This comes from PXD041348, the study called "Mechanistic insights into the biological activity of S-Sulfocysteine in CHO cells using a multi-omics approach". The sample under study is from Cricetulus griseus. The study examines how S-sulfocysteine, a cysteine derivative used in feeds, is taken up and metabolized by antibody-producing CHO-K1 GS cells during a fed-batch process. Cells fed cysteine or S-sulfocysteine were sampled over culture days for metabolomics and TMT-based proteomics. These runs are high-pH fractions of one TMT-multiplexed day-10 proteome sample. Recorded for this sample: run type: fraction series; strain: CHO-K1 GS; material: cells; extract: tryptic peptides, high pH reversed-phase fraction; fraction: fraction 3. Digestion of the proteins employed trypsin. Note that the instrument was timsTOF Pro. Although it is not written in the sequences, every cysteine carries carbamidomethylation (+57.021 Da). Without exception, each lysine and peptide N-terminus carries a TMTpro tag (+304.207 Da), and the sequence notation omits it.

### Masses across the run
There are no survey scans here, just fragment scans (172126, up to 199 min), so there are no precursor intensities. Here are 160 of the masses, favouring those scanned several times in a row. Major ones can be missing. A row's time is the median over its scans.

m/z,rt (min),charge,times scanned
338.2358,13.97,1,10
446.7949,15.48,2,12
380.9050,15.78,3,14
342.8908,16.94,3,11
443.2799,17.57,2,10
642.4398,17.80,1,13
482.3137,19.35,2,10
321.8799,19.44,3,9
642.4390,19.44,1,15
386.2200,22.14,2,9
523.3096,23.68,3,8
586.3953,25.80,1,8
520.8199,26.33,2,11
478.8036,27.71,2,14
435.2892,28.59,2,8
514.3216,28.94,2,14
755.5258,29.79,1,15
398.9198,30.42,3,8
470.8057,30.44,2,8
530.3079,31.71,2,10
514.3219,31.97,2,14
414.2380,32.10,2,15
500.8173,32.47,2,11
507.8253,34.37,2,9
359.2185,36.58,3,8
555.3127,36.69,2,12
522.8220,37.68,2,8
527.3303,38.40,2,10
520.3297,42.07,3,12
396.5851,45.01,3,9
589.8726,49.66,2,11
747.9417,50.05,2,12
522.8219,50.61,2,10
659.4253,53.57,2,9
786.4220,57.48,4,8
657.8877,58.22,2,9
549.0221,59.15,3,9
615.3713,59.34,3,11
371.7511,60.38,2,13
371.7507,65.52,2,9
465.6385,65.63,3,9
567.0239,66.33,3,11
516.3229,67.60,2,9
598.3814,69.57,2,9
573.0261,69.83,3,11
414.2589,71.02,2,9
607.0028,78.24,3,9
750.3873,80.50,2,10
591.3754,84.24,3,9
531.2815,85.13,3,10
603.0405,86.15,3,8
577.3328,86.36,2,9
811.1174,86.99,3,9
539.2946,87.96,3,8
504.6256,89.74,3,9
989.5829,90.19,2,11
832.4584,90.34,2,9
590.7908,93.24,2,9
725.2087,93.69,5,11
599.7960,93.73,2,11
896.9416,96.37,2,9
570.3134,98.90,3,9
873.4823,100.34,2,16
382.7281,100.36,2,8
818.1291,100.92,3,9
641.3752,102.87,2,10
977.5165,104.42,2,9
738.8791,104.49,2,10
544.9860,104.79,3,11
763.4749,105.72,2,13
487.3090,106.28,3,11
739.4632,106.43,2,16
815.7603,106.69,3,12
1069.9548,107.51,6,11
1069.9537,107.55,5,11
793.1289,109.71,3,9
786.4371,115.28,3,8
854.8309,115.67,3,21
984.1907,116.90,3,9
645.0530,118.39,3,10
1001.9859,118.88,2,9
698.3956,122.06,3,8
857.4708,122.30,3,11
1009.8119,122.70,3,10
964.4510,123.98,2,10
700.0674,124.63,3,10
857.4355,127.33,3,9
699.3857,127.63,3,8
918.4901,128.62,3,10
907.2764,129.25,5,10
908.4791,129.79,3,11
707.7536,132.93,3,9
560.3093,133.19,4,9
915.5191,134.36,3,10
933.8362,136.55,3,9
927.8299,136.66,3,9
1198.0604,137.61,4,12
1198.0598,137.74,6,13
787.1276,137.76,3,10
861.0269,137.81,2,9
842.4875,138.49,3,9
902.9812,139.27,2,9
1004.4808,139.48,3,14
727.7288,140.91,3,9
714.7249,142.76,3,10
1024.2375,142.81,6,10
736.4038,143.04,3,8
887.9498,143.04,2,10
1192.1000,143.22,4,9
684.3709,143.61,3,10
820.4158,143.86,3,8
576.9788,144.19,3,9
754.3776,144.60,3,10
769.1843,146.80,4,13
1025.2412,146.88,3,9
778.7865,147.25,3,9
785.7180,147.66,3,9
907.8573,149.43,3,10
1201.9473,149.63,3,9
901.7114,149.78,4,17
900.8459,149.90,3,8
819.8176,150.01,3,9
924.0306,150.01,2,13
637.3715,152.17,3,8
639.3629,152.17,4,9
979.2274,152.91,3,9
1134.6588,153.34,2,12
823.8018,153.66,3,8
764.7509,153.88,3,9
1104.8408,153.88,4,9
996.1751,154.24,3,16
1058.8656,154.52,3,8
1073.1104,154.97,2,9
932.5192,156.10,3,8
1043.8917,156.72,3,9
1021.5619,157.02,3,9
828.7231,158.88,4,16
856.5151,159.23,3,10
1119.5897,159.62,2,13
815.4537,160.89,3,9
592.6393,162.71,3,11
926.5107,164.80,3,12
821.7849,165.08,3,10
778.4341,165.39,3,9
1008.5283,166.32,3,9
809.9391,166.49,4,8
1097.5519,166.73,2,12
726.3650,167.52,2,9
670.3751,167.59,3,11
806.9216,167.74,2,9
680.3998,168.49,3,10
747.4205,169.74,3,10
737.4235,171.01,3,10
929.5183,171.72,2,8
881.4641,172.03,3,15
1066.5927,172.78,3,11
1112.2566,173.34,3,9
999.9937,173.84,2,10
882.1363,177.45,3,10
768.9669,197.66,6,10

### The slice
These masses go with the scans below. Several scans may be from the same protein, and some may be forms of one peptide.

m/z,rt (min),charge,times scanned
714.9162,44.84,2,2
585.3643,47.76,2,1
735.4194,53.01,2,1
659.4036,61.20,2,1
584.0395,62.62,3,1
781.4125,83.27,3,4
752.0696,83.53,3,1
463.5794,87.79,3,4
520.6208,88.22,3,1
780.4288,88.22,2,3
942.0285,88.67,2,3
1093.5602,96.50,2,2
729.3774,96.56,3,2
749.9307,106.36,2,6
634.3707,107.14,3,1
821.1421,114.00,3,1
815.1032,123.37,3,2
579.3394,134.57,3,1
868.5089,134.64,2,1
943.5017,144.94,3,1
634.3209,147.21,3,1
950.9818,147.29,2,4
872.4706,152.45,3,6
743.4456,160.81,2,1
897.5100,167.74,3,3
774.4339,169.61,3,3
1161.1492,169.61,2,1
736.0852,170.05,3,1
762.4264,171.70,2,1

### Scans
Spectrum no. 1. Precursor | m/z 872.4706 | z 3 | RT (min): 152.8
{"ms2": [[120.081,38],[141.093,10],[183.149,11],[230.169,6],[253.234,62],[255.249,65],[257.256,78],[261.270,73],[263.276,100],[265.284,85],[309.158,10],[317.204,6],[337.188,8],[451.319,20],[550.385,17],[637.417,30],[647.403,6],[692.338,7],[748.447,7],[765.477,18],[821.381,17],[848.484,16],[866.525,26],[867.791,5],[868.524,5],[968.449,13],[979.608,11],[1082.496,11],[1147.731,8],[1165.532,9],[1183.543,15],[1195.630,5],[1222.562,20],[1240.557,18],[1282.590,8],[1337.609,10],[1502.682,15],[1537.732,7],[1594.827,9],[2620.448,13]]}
Leading candidate: EEEEFNTGPLSVLTQSVK [very strong]
Source protein: Small nuclear ribonucleoprotein Sm D2 (Snrpd2, A0A9J7JZT0)
Explained peaks:
120.081 → F immonium
637.417 → y3
866.525 → y5
1222.562 → b8-H2O
451.319 → y1
1240.557 → b8
765.477 → y4
821.381 → b4
550.385 → y2
1183.543 → b7
968.449 → b5
979.608 → y6
1082.496 → b6
1337.609 → b9
1165.532 → b7-H2O
1537.732 → b11
748.447 → y4-NH3
692.338 → b3

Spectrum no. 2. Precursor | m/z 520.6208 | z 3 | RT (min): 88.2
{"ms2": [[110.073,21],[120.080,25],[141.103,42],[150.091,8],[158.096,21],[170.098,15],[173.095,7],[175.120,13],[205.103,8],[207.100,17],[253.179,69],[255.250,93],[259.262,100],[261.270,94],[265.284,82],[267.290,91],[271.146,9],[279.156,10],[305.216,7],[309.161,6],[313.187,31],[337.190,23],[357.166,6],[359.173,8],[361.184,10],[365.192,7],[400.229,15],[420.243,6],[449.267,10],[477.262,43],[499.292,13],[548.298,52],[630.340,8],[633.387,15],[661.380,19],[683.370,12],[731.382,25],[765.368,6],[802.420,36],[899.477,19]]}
Leading candidate: DGALPATMVQPR [very strong]
Source protein: 6-phosphogluconolactonase (Pgls, A0A3L7IEA9)
Explained peaks:
548.298 → b3
477.262 → b2
802.420 → y7
731.382 → y6
661.380 → b4
899.477 → y8
400.229 → y3
633.387 → a4
175.120 → y1
499.292 → y4
449.267 → a2
630.340 → y5
359.173 → internal MVQ
305.216 → cleaved tag
420.243 → b1

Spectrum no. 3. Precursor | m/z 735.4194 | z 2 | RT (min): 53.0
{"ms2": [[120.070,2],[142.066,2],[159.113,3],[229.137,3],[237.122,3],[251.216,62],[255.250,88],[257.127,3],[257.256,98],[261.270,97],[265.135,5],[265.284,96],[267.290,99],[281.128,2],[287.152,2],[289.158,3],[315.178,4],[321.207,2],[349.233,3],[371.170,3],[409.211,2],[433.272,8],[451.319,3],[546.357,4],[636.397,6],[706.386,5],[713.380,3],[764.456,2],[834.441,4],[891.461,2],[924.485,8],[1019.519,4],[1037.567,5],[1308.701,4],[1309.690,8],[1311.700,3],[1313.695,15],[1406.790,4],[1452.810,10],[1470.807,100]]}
Leading candidate: QICQGQK [strong]
Source protein: All-trans retinoic acid-induced differentiation factor (Atraid, A0A8C2MMN9)
Explained peaks:
433.272 → b1
924.485 → y5
636.397 → y3
1037.567 → y6
706.386 → b3
546.357 → b2
1019.519 → b6
834.441 → b4
451.319 → y1
891.461 → b5
764.456 → y4

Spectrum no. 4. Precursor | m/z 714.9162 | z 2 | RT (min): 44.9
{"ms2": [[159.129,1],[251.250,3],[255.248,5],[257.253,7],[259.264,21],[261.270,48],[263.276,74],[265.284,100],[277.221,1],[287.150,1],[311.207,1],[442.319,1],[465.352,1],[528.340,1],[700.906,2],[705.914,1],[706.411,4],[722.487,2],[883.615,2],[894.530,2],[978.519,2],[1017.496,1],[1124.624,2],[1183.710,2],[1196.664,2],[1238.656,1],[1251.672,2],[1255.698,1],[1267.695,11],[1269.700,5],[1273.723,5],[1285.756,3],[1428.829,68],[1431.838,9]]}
Leading candidate: none found

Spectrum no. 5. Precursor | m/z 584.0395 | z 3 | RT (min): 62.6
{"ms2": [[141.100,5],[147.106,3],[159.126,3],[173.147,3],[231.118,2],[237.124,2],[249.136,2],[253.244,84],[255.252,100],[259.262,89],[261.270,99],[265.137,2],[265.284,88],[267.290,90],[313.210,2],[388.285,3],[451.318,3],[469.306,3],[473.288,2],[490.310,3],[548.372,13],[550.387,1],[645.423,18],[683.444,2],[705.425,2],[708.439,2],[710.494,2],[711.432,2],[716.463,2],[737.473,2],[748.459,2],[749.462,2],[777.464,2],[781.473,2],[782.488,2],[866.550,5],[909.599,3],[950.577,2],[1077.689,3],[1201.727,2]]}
Leading candidate: KEAPAPPK [strong]
Source protein: Large ribosomal subunit protein uL23 (I79_022895, G3IGI0)
Explained peaks:
645.423 → y3
548.372 → y2
866.550 → b2
909.599 → a3
469.306 → b3++
451.318 → y1
716.463 → y4

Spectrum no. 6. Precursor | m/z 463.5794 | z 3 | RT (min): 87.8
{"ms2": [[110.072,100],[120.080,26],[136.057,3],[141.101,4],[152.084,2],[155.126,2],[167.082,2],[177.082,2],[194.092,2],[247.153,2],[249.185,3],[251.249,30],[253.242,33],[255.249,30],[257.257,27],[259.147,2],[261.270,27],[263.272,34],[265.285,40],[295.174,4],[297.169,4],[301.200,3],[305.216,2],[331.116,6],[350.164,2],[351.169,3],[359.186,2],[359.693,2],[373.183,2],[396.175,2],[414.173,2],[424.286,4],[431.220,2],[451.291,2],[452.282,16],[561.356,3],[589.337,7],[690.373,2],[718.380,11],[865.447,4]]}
Leading candidate: FHEPQEAAR [weak]
Source protein: Phospholipid-transporting ATPase (Atp10b, A0A8C2MTS5), if the peptide is right
Explained peaks:
110.072 → H immonium
120.080 → F immonium
452.282 → b1
718.380 → b3
589.337 → b2
295.174 → b2++
424.286 → a1
359.693 → b3++

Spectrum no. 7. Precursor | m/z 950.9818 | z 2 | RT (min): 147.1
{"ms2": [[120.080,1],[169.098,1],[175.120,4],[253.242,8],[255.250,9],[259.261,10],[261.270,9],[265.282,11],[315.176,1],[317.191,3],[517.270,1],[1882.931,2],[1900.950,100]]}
Leading candidate: TGSLCWFLDEAAAR [weak]
Source protein: 6-phosphogluconolactonase (Pgls, A0A3L7IEA9), if the peptide is right
Explained peaks:
1900.950 → precursor
175.120 → y1
317.191 → y3
517.270 → y5
120.080 → F immonium

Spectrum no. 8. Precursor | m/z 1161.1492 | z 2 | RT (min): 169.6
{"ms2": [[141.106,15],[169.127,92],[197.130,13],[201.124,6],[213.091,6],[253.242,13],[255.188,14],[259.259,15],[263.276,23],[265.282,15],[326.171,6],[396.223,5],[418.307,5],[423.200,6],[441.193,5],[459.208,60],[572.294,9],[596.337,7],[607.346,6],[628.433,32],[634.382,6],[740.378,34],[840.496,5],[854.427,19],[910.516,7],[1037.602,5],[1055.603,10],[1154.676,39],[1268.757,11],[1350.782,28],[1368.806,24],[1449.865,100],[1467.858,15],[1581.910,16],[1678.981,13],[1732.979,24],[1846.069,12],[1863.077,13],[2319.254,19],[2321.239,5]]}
Leading candidate: LPIPDSQVLTVNPALPVED [very strong]
Source protein: 6-phosphogluconolactonase (Pgls, A0A3L7IEA9)
Explained peaks:
1449.865 → b11-H2O
459.208 → y4
1154.676 → b8
740.378 → y7
628.433 → b3
1350.782 → b10-H2O
1368.806 → b10
1732.979 → b14-NH3
854.427 → y8
1581.910 → b12
1467.858 → b11
1863.077 → b15
197.130 → internal PV
1678.981 → b13
1846.069 → b15-NH3
1055.603 → b7
572.294 → y5
326.171 → internal IPD
607.346 → internal PALPVE
201.124 → internal TV
1037.602 → b7-H2O
396.223 → internal NPAL
441.193 → y4-H2O

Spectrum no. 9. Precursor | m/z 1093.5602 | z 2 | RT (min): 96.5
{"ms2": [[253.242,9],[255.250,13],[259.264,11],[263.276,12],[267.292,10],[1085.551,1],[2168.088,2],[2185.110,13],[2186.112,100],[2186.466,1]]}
Leading candidate: INVSGQWEGECNGK [weak]
Source protein: Adapter molecule crk (I79_014183, G3HTF8), if the peptide is right
Explained peaks:
2186.112 → precursor

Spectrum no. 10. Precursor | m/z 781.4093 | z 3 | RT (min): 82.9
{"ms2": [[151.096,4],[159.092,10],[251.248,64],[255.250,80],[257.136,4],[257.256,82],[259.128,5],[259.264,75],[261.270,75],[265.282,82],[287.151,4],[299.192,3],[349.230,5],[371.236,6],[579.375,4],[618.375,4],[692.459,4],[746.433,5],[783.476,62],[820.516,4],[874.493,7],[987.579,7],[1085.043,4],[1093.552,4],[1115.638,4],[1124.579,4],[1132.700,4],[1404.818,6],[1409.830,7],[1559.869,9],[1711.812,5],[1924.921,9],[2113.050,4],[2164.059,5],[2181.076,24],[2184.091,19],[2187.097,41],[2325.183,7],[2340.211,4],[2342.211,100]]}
Leading candidate: INVSGQWEGECNGKR [weak]
Source protein: Adapter molecule crk (I79_014183, G3HTF8), if the peptide is right
Explained peaks:
2342.211 → precursor
159.092 → W immonium
1924.921 → y14
1711.812 → y12
1124.579 → y7

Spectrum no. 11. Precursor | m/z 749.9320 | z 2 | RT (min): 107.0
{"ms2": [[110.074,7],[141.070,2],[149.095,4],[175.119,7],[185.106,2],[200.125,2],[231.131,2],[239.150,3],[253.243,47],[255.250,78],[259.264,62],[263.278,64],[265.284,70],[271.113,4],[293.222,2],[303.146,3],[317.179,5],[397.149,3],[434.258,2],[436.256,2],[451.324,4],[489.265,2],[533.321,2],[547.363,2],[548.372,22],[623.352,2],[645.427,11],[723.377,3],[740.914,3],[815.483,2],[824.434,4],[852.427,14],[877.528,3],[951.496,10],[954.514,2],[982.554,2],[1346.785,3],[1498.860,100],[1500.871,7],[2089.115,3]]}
Leading candidate: MWTEVPK [moderate]
Source protein: Small nuclear ribonucleoprotein Sm D2 (Snrpd2, A0A9J7JZT0), if the peptide is right
Explained peaks:
1498.860 → precursor
548.372 → y2
852.427 → b4
951.496 → b5
451.324 → y1
824.434 → a4
723.377 → b3
740.914 → precursor-H2O++
877.528 → y5
436.256 → b1

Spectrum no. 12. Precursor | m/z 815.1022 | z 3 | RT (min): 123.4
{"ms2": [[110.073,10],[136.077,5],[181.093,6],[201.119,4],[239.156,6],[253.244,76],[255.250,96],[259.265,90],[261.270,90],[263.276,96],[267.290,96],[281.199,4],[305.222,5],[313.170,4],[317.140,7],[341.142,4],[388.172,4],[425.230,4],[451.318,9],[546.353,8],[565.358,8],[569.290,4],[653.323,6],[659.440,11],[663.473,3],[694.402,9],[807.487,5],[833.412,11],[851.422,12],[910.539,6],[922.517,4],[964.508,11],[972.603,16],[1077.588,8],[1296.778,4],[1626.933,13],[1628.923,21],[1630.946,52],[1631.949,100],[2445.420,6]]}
Leading candidate: TCSPTLLSQASADLENK [strong]
Source protein: E3 ubiquitin/ISG15 ligase TRIM25 (I79_003959, G3H1D2)
Explained peaks:
851.422 → b5
964.508 → b6
833.412 → b5-H2O
451.318 → y1
694.402 → y3
1077.588 → b7
565.358 → y2
653.323 → b3
807.487 → y4
922.517 → y5

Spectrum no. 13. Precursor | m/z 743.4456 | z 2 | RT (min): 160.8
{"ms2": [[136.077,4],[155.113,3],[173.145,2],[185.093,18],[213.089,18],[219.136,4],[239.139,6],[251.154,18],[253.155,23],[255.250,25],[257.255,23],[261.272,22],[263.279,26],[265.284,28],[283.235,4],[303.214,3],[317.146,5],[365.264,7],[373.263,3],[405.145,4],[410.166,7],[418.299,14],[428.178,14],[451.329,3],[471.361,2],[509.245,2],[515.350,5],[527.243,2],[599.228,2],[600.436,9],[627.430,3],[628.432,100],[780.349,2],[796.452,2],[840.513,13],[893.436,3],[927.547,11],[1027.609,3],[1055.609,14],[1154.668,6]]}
Compared with scan 8, this peptide measures about 835.41 Da lighter. Shared peaks include that scan's b3, b7 and b8.
Leading candidate: LPIPDSQVLTV [very strong]
Source protein: 6-phosphogluconolactonase (Pgls, A0A3L7IEA9)
Explained peaks:
628.432 → b3
418.299 → b1
1055.609 → b7
428.178 → internal PDSQ
840.513 → b5
927.547 → b6
600.436 → a3
1154.668 → b8
515.350 → b2
219.136 → y2
1027.609 → a7
527.243 → internal PDSQV

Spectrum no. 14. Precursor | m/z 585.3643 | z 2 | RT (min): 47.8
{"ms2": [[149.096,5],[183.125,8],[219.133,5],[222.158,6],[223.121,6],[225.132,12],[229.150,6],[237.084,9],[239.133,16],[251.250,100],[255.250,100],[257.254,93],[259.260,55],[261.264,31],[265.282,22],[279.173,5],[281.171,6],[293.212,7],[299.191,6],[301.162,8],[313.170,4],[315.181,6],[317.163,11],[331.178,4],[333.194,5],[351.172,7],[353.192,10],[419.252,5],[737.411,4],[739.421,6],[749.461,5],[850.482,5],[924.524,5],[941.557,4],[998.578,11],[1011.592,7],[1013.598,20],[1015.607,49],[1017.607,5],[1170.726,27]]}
Leading candidate: unassigned

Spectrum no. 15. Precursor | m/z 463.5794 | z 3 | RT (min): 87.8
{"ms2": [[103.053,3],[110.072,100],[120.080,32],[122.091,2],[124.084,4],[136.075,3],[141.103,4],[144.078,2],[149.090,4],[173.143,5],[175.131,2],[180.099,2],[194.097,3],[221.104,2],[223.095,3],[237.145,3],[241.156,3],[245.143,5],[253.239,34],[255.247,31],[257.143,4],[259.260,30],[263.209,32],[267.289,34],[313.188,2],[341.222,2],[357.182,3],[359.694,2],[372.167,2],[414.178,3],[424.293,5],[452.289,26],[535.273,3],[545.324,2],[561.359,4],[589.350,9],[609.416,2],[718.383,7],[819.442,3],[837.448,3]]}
Leading candidate: FHEPQEAAR [weak]
Source protein: Phospholipid-transporting ATPase (Atp10b, A0A8C2MTS5), if the peptide is right
Explained peaks:
110.072 → H immonium
120.080 → F immonium
452.289 → b1
589.350 → b2
718.383 → b3
424.293 → a1
359.694 → b3++

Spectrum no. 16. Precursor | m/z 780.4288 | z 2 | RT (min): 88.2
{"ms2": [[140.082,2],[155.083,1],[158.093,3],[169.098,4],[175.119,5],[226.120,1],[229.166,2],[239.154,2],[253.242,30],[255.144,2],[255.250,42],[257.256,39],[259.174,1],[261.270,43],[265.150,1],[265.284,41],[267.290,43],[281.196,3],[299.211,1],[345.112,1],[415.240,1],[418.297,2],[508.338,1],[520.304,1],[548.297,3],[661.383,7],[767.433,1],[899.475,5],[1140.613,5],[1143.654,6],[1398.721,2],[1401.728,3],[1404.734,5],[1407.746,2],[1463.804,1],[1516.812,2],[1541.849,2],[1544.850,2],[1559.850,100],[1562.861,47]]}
Same neutral mass as scan 2, in a different charge state and at about the same time. Shared peaks include scan 2's b3, b4, y1 and y8.
Leading candidate: DGALPATMVQPR [strong]
Source protein: 6-phosphogluconolactonase (Pgls, A0A3L7IEA9)
Explained peaks:
1559.850 → precursor
661.383 → b4
1140.613 → y11
899.475 → y8
175.119 → y1
158.093 → y1-NH3
548.297 → b3
255.144 → y2-NH3
520.304 → a3

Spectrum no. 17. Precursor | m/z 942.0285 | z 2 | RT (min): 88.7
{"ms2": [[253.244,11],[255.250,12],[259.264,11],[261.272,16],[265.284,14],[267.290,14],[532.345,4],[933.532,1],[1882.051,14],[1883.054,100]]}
Leading candidate: AGVPQSVTECVK [weak]
Source protein: Poly(rC)-binding protein 1 (Pcbp1, G3HXL1), if the peptide is right
Explained peaks:
1883.054 → precursor
532.345 → b3
933.532 → precursor-NH3++

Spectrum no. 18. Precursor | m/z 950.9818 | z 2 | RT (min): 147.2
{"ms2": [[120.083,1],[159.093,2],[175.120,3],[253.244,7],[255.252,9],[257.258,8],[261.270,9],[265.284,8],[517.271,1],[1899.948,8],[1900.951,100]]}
Leading candidate: TGSLCWFLDEAAAR [weak]
Source protein: 6-phosphogluconolactonase (Pgls, A0A3L7IEA9), if the peptide is right
Explained peaks:
1900.951 → precursor
175.120 → y1
159.093 → W immonium
120.083 → F immonium
517.271 → y5

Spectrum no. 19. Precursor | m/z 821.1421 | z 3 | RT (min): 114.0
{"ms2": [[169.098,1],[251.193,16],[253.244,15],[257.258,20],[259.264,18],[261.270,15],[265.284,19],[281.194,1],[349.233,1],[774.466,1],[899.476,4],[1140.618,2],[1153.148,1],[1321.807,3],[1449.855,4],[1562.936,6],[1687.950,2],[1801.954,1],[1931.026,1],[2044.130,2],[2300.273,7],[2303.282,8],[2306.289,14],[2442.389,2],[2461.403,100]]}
Relative to scan 16, this peptide measures about 901.56 Da heavier. Shared peaks include scan 16's y8 and y11. Shifted by that mass: that scan's b3 to 1449.855 (b8 here), b4 to 1562.936 (b9 here).
Leading candidate: ILQDKDGALPATMVQPR [strong]
Source protein: 6-phosphogluconolactonase (Pgls, A0A3L7IEA9)
Explained peaks:
2461.403 → precursor
1562.936 → b9
899.476 → y8
1449.855 → b8
1321.807 → b6
1687.950 → y13
2044.130 → y16
1140.618 → y11
774.466 → b4
1931.026 → y15

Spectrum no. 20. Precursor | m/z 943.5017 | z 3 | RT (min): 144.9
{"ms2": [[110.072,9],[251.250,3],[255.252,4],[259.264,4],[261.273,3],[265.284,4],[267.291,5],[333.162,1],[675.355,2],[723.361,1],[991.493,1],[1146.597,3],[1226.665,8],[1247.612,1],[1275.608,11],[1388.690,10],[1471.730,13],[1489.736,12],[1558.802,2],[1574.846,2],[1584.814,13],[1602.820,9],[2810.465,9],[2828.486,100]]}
Leading candidate: DASTQTTHELTIPNNLIGCIIGR [weak]
Source protein: Poly(rC)-binding protein 1 (Pcbp1, G3HXL1), if the peptide is right
Explained peaks:
2828.486 → precursor
1584.814 → b12-H2O
1471.730 → b11-H2O
1489.736 → b11
1275.608 → b9
1388.690 → b10
1602.820 → b12
110.072 → H immonium
1226.665 → y11
675.355 → y6
1247.612 → a9
991.493 → b7-H2O

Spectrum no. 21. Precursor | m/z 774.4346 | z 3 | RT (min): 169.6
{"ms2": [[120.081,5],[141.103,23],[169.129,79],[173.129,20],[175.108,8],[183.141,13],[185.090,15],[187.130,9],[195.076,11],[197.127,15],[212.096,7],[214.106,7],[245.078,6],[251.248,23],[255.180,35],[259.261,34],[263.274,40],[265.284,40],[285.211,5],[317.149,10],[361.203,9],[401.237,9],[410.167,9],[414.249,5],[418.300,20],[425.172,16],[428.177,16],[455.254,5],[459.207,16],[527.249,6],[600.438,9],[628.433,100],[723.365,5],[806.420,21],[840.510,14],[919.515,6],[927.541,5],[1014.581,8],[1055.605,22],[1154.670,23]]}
The same neutral mass as scan 8, at another charge and at about the same time. The peaks in common include that scan's b3, b7, b8 and y4.
Leading candidate: LPIPDSQVLTVNPALPVED [strong]
Source protein: 6-phosphogluconolactonase (Pgls, A0A3L7IEA9)
Explained peaks:
628.433 → b3
1154.670 → b8
1055.605 → b7
418.300 → b1
428.177 → internal PDSQ
459.207 → y4
840.510 → b5
600.438 → a3
245.078 → y2-H2O
927.541 → b6

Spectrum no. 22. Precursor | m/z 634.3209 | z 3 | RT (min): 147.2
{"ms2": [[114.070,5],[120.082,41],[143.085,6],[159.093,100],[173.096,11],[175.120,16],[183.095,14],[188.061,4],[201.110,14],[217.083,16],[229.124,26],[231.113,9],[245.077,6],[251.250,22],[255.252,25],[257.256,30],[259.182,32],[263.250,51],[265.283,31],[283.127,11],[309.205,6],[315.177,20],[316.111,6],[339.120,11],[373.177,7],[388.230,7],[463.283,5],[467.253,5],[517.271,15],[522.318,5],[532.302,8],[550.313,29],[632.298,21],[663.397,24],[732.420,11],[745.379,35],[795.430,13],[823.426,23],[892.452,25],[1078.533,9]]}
Leading candidate: TGSLCWFLDEAAAR [very strong]
Source protein: 6-phosphogluconolactonase (Pgls, A0A3L7IEA9)
Explained peaks:
159.093 → W immonium
120.082 → F immonium
745.379 → y7
550.313 → b3
892.452 → y8
663.397 → b4
823.426 → b5
632.298 → y6
175.120 → y1
217.083 → internal DE-CO
517.271 → y5
795.430 → a5
1078.533 → y9
532.302 → b3-H2O
388.230 → y4
316.111 → internal DEA
245.077 → internal DE
522.318 → a3
463.283 → b2

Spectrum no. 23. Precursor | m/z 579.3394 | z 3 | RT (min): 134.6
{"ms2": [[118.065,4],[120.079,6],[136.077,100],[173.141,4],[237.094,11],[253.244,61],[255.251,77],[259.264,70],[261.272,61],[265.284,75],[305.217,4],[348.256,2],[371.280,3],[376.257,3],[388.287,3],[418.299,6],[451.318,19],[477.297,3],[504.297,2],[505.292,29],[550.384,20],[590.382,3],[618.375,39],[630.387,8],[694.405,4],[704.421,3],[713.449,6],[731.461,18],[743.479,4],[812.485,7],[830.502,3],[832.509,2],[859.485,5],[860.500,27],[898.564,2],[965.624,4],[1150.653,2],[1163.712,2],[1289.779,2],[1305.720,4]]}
Leading candidate: AELLEYYVK [very strong]
Source protein: E3 ubiquitin/ISG15 ligase TRIM25 (I79_003959, G3H1D2)
Explained peaks:
136.077 → Y immonium
618.375 → b3
505.292 → b2
860.500 → b5
550.384 → y2
451.318 → y1
731.461 → b4
713.449 → y3
859.485 → y4-NH3
477.297 → a2
590.382 → a3
348.256 → a1
832.509 → a5

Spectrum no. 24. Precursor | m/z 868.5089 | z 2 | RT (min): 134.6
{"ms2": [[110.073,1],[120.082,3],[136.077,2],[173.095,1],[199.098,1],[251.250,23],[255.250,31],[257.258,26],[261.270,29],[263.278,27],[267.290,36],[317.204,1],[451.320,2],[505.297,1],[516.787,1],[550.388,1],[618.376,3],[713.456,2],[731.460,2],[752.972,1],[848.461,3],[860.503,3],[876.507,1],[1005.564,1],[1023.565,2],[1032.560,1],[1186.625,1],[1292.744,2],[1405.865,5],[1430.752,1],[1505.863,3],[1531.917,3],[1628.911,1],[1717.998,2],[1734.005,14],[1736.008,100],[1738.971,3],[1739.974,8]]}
The same neutral mass as scan 23, in a different charge state and at about the same time. The peaks in common include that scan's b2, b3, b4, b5, y1, y2 and y3.
Leading candidate: AELLEYYVK [strong]
Source protein: E3 ubiquitin/ISG15 ligase TRIM25 (I79_003959, G3H1D2)
Explained peaks:
1736.008 → precursor
618.376 → b3
860.503 → b5
136.077 → Y immonium
451.320 → y1
1023.565 → b6
731.460 → b4
713.456 → y3
550.388 → y2
505.297 → b2
1005.564 → y5
1186.625 → b7
876.507 → y4

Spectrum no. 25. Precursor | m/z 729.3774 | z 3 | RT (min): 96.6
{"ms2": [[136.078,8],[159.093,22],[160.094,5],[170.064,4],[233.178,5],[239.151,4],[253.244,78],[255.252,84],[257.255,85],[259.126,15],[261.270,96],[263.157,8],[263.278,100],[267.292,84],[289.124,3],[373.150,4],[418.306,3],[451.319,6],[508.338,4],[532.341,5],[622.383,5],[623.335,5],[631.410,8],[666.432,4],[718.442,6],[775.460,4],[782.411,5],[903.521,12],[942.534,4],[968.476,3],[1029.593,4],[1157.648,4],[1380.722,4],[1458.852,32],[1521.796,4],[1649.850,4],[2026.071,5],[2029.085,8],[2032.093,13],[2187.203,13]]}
Leading candidate: INVSGQWEGECNGK [strong]
Source protein: Adapter molecule crk (I79_014183, G3HTF8)
Explained peaks:
159.093 → W immonium
903.521 → b6
631.410 → b3
451.319 → y1
718.442 → b4
782.411 → y4
622.383 → y3
532.341 → b2
775.460 → b5
508.338 → y2
968.476 → y6

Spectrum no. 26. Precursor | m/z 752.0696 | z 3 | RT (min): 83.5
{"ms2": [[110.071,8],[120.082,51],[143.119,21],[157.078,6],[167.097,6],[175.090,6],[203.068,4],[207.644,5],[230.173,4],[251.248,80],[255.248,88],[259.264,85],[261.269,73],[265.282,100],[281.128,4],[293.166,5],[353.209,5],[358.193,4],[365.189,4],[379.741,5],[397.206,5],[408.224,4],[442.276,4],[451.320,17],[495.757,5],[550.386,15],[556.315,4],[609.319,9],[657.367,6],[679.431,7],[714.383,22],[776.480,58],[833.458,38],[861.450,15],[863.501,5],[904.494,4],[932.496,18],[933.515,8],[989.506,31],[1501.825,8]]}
Leading candidate: HGGTGFAGIDSSSPEVK [very strong]
Source protein: Poly(rC)-binding protein 1 (Pcbp1, G3HXL1)
Explained peaks:
776.480 → y4
120.082 → F immonium
833.458 → a6
989.506 → b8
714.383 → b5
932.496 → b7
451.320 → y1
861.450 → b6
550.386 → y2
609.319 → b10++
933.515 → y6-NH3
110.071 → H immonium
679.431 → y3
657.367 → b4
379.741 → y4-H2O++
863.501 → y5
442.276 → b1
904.494 → a7
556.315 → b3

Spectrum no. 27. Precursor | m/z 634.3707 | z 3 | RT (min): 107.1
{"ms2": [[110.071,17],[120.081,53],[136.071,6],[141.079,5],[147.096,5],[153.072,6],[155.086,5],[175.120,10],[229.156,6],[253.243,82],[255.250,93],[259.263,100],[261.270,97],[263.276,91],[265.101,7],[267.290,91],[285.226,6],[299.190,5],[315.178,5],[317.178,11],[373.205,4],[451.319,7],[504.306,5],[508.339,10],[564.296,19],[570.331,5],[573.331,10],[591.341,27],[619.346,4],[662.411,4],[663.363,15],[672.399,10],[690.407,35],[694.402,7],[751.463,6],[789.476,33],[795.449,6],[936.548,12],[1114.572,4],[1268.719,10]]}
Leading candidate: AQSVVFVATGEGK [very strong]
Source protein: 6-phosphogluconolactonase (Pgls, A0A3L7IEA9)
Explained peaks:
120.081 → F immonium
690.407 → b4
789.476 → b5
591.341 → b3
936.548 → b6
573.331 → b3-H2O
672.399 → b4-H2O
508.339 → y2
694.402 → y4
451.319 → y1
795.449 → y5
504.306 → b2
662.411 → a4

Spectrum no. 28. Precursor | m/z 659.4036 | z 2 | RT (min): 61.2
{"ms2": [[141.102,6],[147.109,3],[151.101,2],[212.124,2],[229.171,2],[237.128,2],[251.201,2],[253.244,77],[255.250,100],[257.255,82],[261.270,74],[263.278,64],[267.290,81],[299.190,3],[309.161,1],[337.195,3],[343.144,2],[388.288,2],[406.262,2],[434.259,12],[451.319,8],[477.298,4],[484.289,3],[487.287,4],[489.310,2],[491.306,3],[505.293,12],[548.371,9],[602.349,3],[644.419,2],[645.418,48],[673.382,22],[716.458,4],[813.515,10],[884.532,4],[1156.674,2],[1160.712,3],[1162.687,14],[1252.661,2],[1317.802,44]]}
Against scan 5, this peptide measures about 432.30 Da lighter. Shared peaks include scan 5's y1, y2, y3 and y4.
Leading candidate: EAPAPPK [very strong]
Source protein: Large ribosomal subunit protein uL23 (I79_022895, G3IGI0)
Explained peaks:
645.418 → y3
1317.802 → precursor
673.382 → b4
434.259 → b1
505.293 → b2
813.515 → y5
548.371 → y2
451.319 → y1
487.287 → b2-H2O
716.458 → y4
477.298 → a2
602.349 → b3
406.262 → a1

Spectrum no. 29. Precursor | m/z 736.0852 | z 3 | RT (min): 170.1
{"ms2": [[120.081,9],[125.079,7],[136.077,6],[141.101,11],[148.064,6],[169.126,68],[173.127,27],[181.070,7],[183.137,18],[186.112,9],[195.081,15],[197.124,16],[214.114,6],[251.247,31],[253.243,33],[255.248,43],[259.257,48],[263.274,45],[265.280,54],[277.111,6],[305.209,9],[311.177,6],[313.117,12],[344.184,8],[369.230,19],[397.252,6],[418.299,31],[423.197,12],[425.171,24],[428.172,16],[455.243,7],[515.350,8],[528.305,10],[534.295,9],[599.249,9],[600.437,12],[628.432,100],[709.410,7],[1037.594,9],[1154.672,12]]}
Against scan 21, this peptide measures about 115.05 Da lighter. Recurring here: that scan's b1, b3 and b8.
Leading candidate: LPIPDSQVLTVNPALPVE [weak]
Source protein: 6-phosphogluconolactonase (Pgls, A0A3L7IEA9), if the peptide is right
Explained peaks:
628.432 → b3
418.299 → b1
1154.672 → b8
600.437 → a3
528.305 → y5
1037.594 → b7-H2O
344.184 → y3
515.350 → b2

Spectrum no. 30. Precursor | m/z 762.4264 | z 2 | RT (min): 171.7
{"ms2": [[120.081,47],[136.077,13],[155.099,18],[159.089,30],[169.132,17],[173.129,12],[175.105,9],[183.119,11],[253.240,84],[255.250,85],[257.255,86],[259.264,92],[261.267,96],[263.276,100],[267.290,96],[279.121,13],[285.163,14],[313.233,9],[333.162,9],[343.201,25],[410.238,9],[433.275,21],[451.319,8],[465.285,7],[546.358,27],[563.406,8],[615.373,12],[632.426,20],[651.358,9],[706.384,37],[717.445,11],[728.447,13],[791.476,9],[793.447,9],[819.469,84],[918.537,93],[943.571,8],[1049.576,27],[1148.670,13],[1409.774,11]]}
Leading candidate: QICLVMLETL [very strong]
Source protein: Poly(rC)-binding protein 1 (Pcbp1, G3HXL1)
Explained peaks:
918.537 → b5
819.469 → b4
706.384 → b3
546.358 → b2
1049.576 → b6
433.275 → b1
791.476 → a4

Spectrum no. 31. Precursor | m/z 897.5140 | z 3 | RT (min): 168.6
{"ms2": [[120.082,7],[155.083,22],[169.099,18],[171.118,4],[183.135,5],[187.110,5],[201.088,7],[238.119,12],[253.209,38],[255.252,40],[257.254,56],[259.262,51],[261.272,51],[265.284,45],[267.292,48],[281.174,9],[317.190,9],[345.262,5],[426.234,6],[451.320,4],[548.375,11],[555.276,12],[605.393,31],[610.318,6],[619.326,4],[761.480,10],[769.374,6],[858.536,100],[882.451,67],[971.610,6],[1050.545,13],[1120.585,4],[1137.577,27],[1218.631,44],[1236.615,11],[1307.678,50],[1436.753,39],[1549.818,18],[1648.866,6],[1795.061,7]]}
Leading candidate: YEGDIPASVAELVALPGVGPK [very strong]
Source protein: Endonuclease III-like protein 1 (Nthl1, G3HBQ7)
Explained peaks:
858.536 → y6
882.451 → b5
1307.678 → b10
1218.631 → b9-H2O
605.393 → y3
1137.577 → b8
155.083 → internal PG
169.099 → internal PA
1549.818 → b12
1050.545 → b7
555.276 → internal PASVAE
548.375 → y2
761.480 → y5
201.088 → internal AE
1648.866 → b13
426.234 → internal PASVA
769.374 → b4
971.610 → y7
451.320 → y1

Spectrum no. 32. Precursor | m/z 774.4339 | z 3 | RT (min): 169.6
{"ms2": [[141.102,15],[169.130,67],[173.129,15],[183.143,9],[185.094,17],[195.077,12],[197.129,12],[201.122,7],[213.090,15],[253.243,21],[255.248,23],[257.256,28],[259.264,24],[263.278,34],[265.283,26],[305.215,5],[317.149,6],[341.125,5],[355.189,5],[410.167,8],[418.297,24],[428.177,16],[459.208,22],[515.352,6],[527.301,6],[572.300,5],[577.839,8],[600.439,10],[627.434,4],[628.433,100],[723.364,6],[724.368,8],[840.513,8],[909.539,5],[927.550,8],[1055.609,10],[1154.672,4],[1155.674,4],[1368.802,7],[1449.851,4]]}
The same precursor as scan 21 and at about the same time. Shared peaks include scan 21's b1, b3, b5, b6, b7, b8 and y4.
Leading candidate: LPIPDSQVLTVNPALPVED [very strong]
Source protein: 6-phosphogluconolactonase (Pgls, A0A3L7IEA9)
Explained peaks:
628.433 → b3
418.297 → b1
459.208 → y4
428.177 → internal PDSQ
1055.609 → b7
600.439 → a3
927.550 → b6
840.513 → b5
1368.802 → b10
515.352 → b2
305.215 → cleaved tag
572.300 → y5
909.539 → b6-H2O
1155.674 → b8 M+1
1154.672 → b8
1449.851 → b11-H2O

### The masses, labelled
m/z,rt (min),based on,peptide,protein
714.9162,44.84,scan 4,not assigned,-
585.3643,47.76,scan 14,not assigned,-
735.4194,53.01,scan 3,QICQGQK,Atraid
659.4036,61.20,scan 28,EAPAPPK,Large ribosomal subunit protein uL23 (G3IGI0)
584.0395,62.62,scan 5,KEAPAPPK,Large ribosomal subunit protein uL23 (G3IGI0)
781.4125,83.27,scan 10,INVSGQWEGECNGKR (uncertain),"Adapter molecule crk (G3HTF8), if the peptide is right"
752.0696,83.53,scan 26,HGGTGFAGIDSSSPEVK,Pcbp1
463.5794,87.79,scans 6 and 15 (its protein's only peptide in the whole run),FHEPQEAAR (uncertain),"Atp10b, if the peptide is right (rests on one peptide)"
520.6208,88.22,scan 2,DGALPATMVQPR,Pgls
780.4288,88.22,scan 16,DGALPATMVQPR,Pgls
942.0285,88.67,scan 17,AGVPQSVTECVK (uncertain),"Pcbp1, if the peptide is right"
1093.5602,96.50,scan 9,INVSGQWEGECNGK (uncertain),"Adapter molecule crk (G3HTF8), if the peptide is right"
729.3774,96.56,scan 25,INVSGQWEGECNGK,Adapter molecule crk (G3HTF8)
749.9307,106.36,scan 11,MWTEVPK (uncertain),"Snrpd2, if the peptide is right"
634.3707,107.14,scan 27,AQSVVFVATGEGK,Pgls
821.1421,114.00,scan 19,ILQDKDGALPATMVQPR,Pgls
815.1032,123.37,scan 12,TCSPTLLSQASADLENK,E3 ubiquitin/ISG15 ligase TRIM25 (G3H1D2)
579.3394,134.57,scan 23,AELLEYYVK,E3 ubiquitin/ISG15 ligase TRIM25 (G3H1D2)
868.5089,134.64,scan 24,AELLEYYVK,E3 ubiquitin/ISG15 ligase TRIM25 (G3H1D2)
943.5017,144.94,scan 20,DASTQTTHELTIPNNLIGCIIGR (uncertain),"Pcbp1, if the peptide is right"
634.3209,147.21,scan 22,TGSLCWFLDEAAAR,Pgls
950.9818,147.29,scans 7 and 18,TGSLCWFLDEAAAR (uncertain),"Pgls, if the peptide is right"
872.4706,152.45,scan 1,EEEEFNTGPLSVLTQSVK,Snrpd2
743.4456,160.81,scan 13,LPIPDSQVLTV,Pgls
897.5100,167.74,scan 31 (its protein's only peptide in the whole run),YEGDIPASVAELVALPGVGPK,Nthl1 (rests on one peptide)
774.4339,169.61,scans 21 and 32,LPIPDSQVLTVNPALPVED,Pgls
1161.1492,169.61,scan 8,LPIPDSQVLTVNPALPVED,Pgls
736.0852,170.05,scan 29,LPIPDSQVLTVNPALPVE (uncertain),"Pgls, if the peptide is right"
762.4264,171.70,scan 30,QICLVMLETL,Pcbp1

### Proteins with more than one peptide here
- Scans 2, 8, 13, 16, 19, 21, 22, 27 and 32: 6 peptides of 6-phosphogluconolactonase (Pgls, A0A3L7IEA9). These scans cover residues 103-121, 196-208 and 215-245 of its 257 residues. Scans 7, 18 and 29 may belong here too.
- Scans 5 and 28: 2 peptides of Large ribosomal subunit protein uL23 (I79_022895, G3IGI0). These scans cover residues 7-14 of its 204 residues.
- Scans 12, 23 and 24: 2 peptides of E3 ubiquitin/ISG15 ligase TRIM25 (I79_003959, G3H1D2). These scans cover residues 728-744 and 894-902 of its 1075 residues.
- Scans 26 and 30: 2 peptides of Poly(rC)-binding protein 1 (Pcbp1, G3HXL1). These scans cover residues 161-170 and 252-268 of its 356 residues. Scans 17 and 20 may belong here too.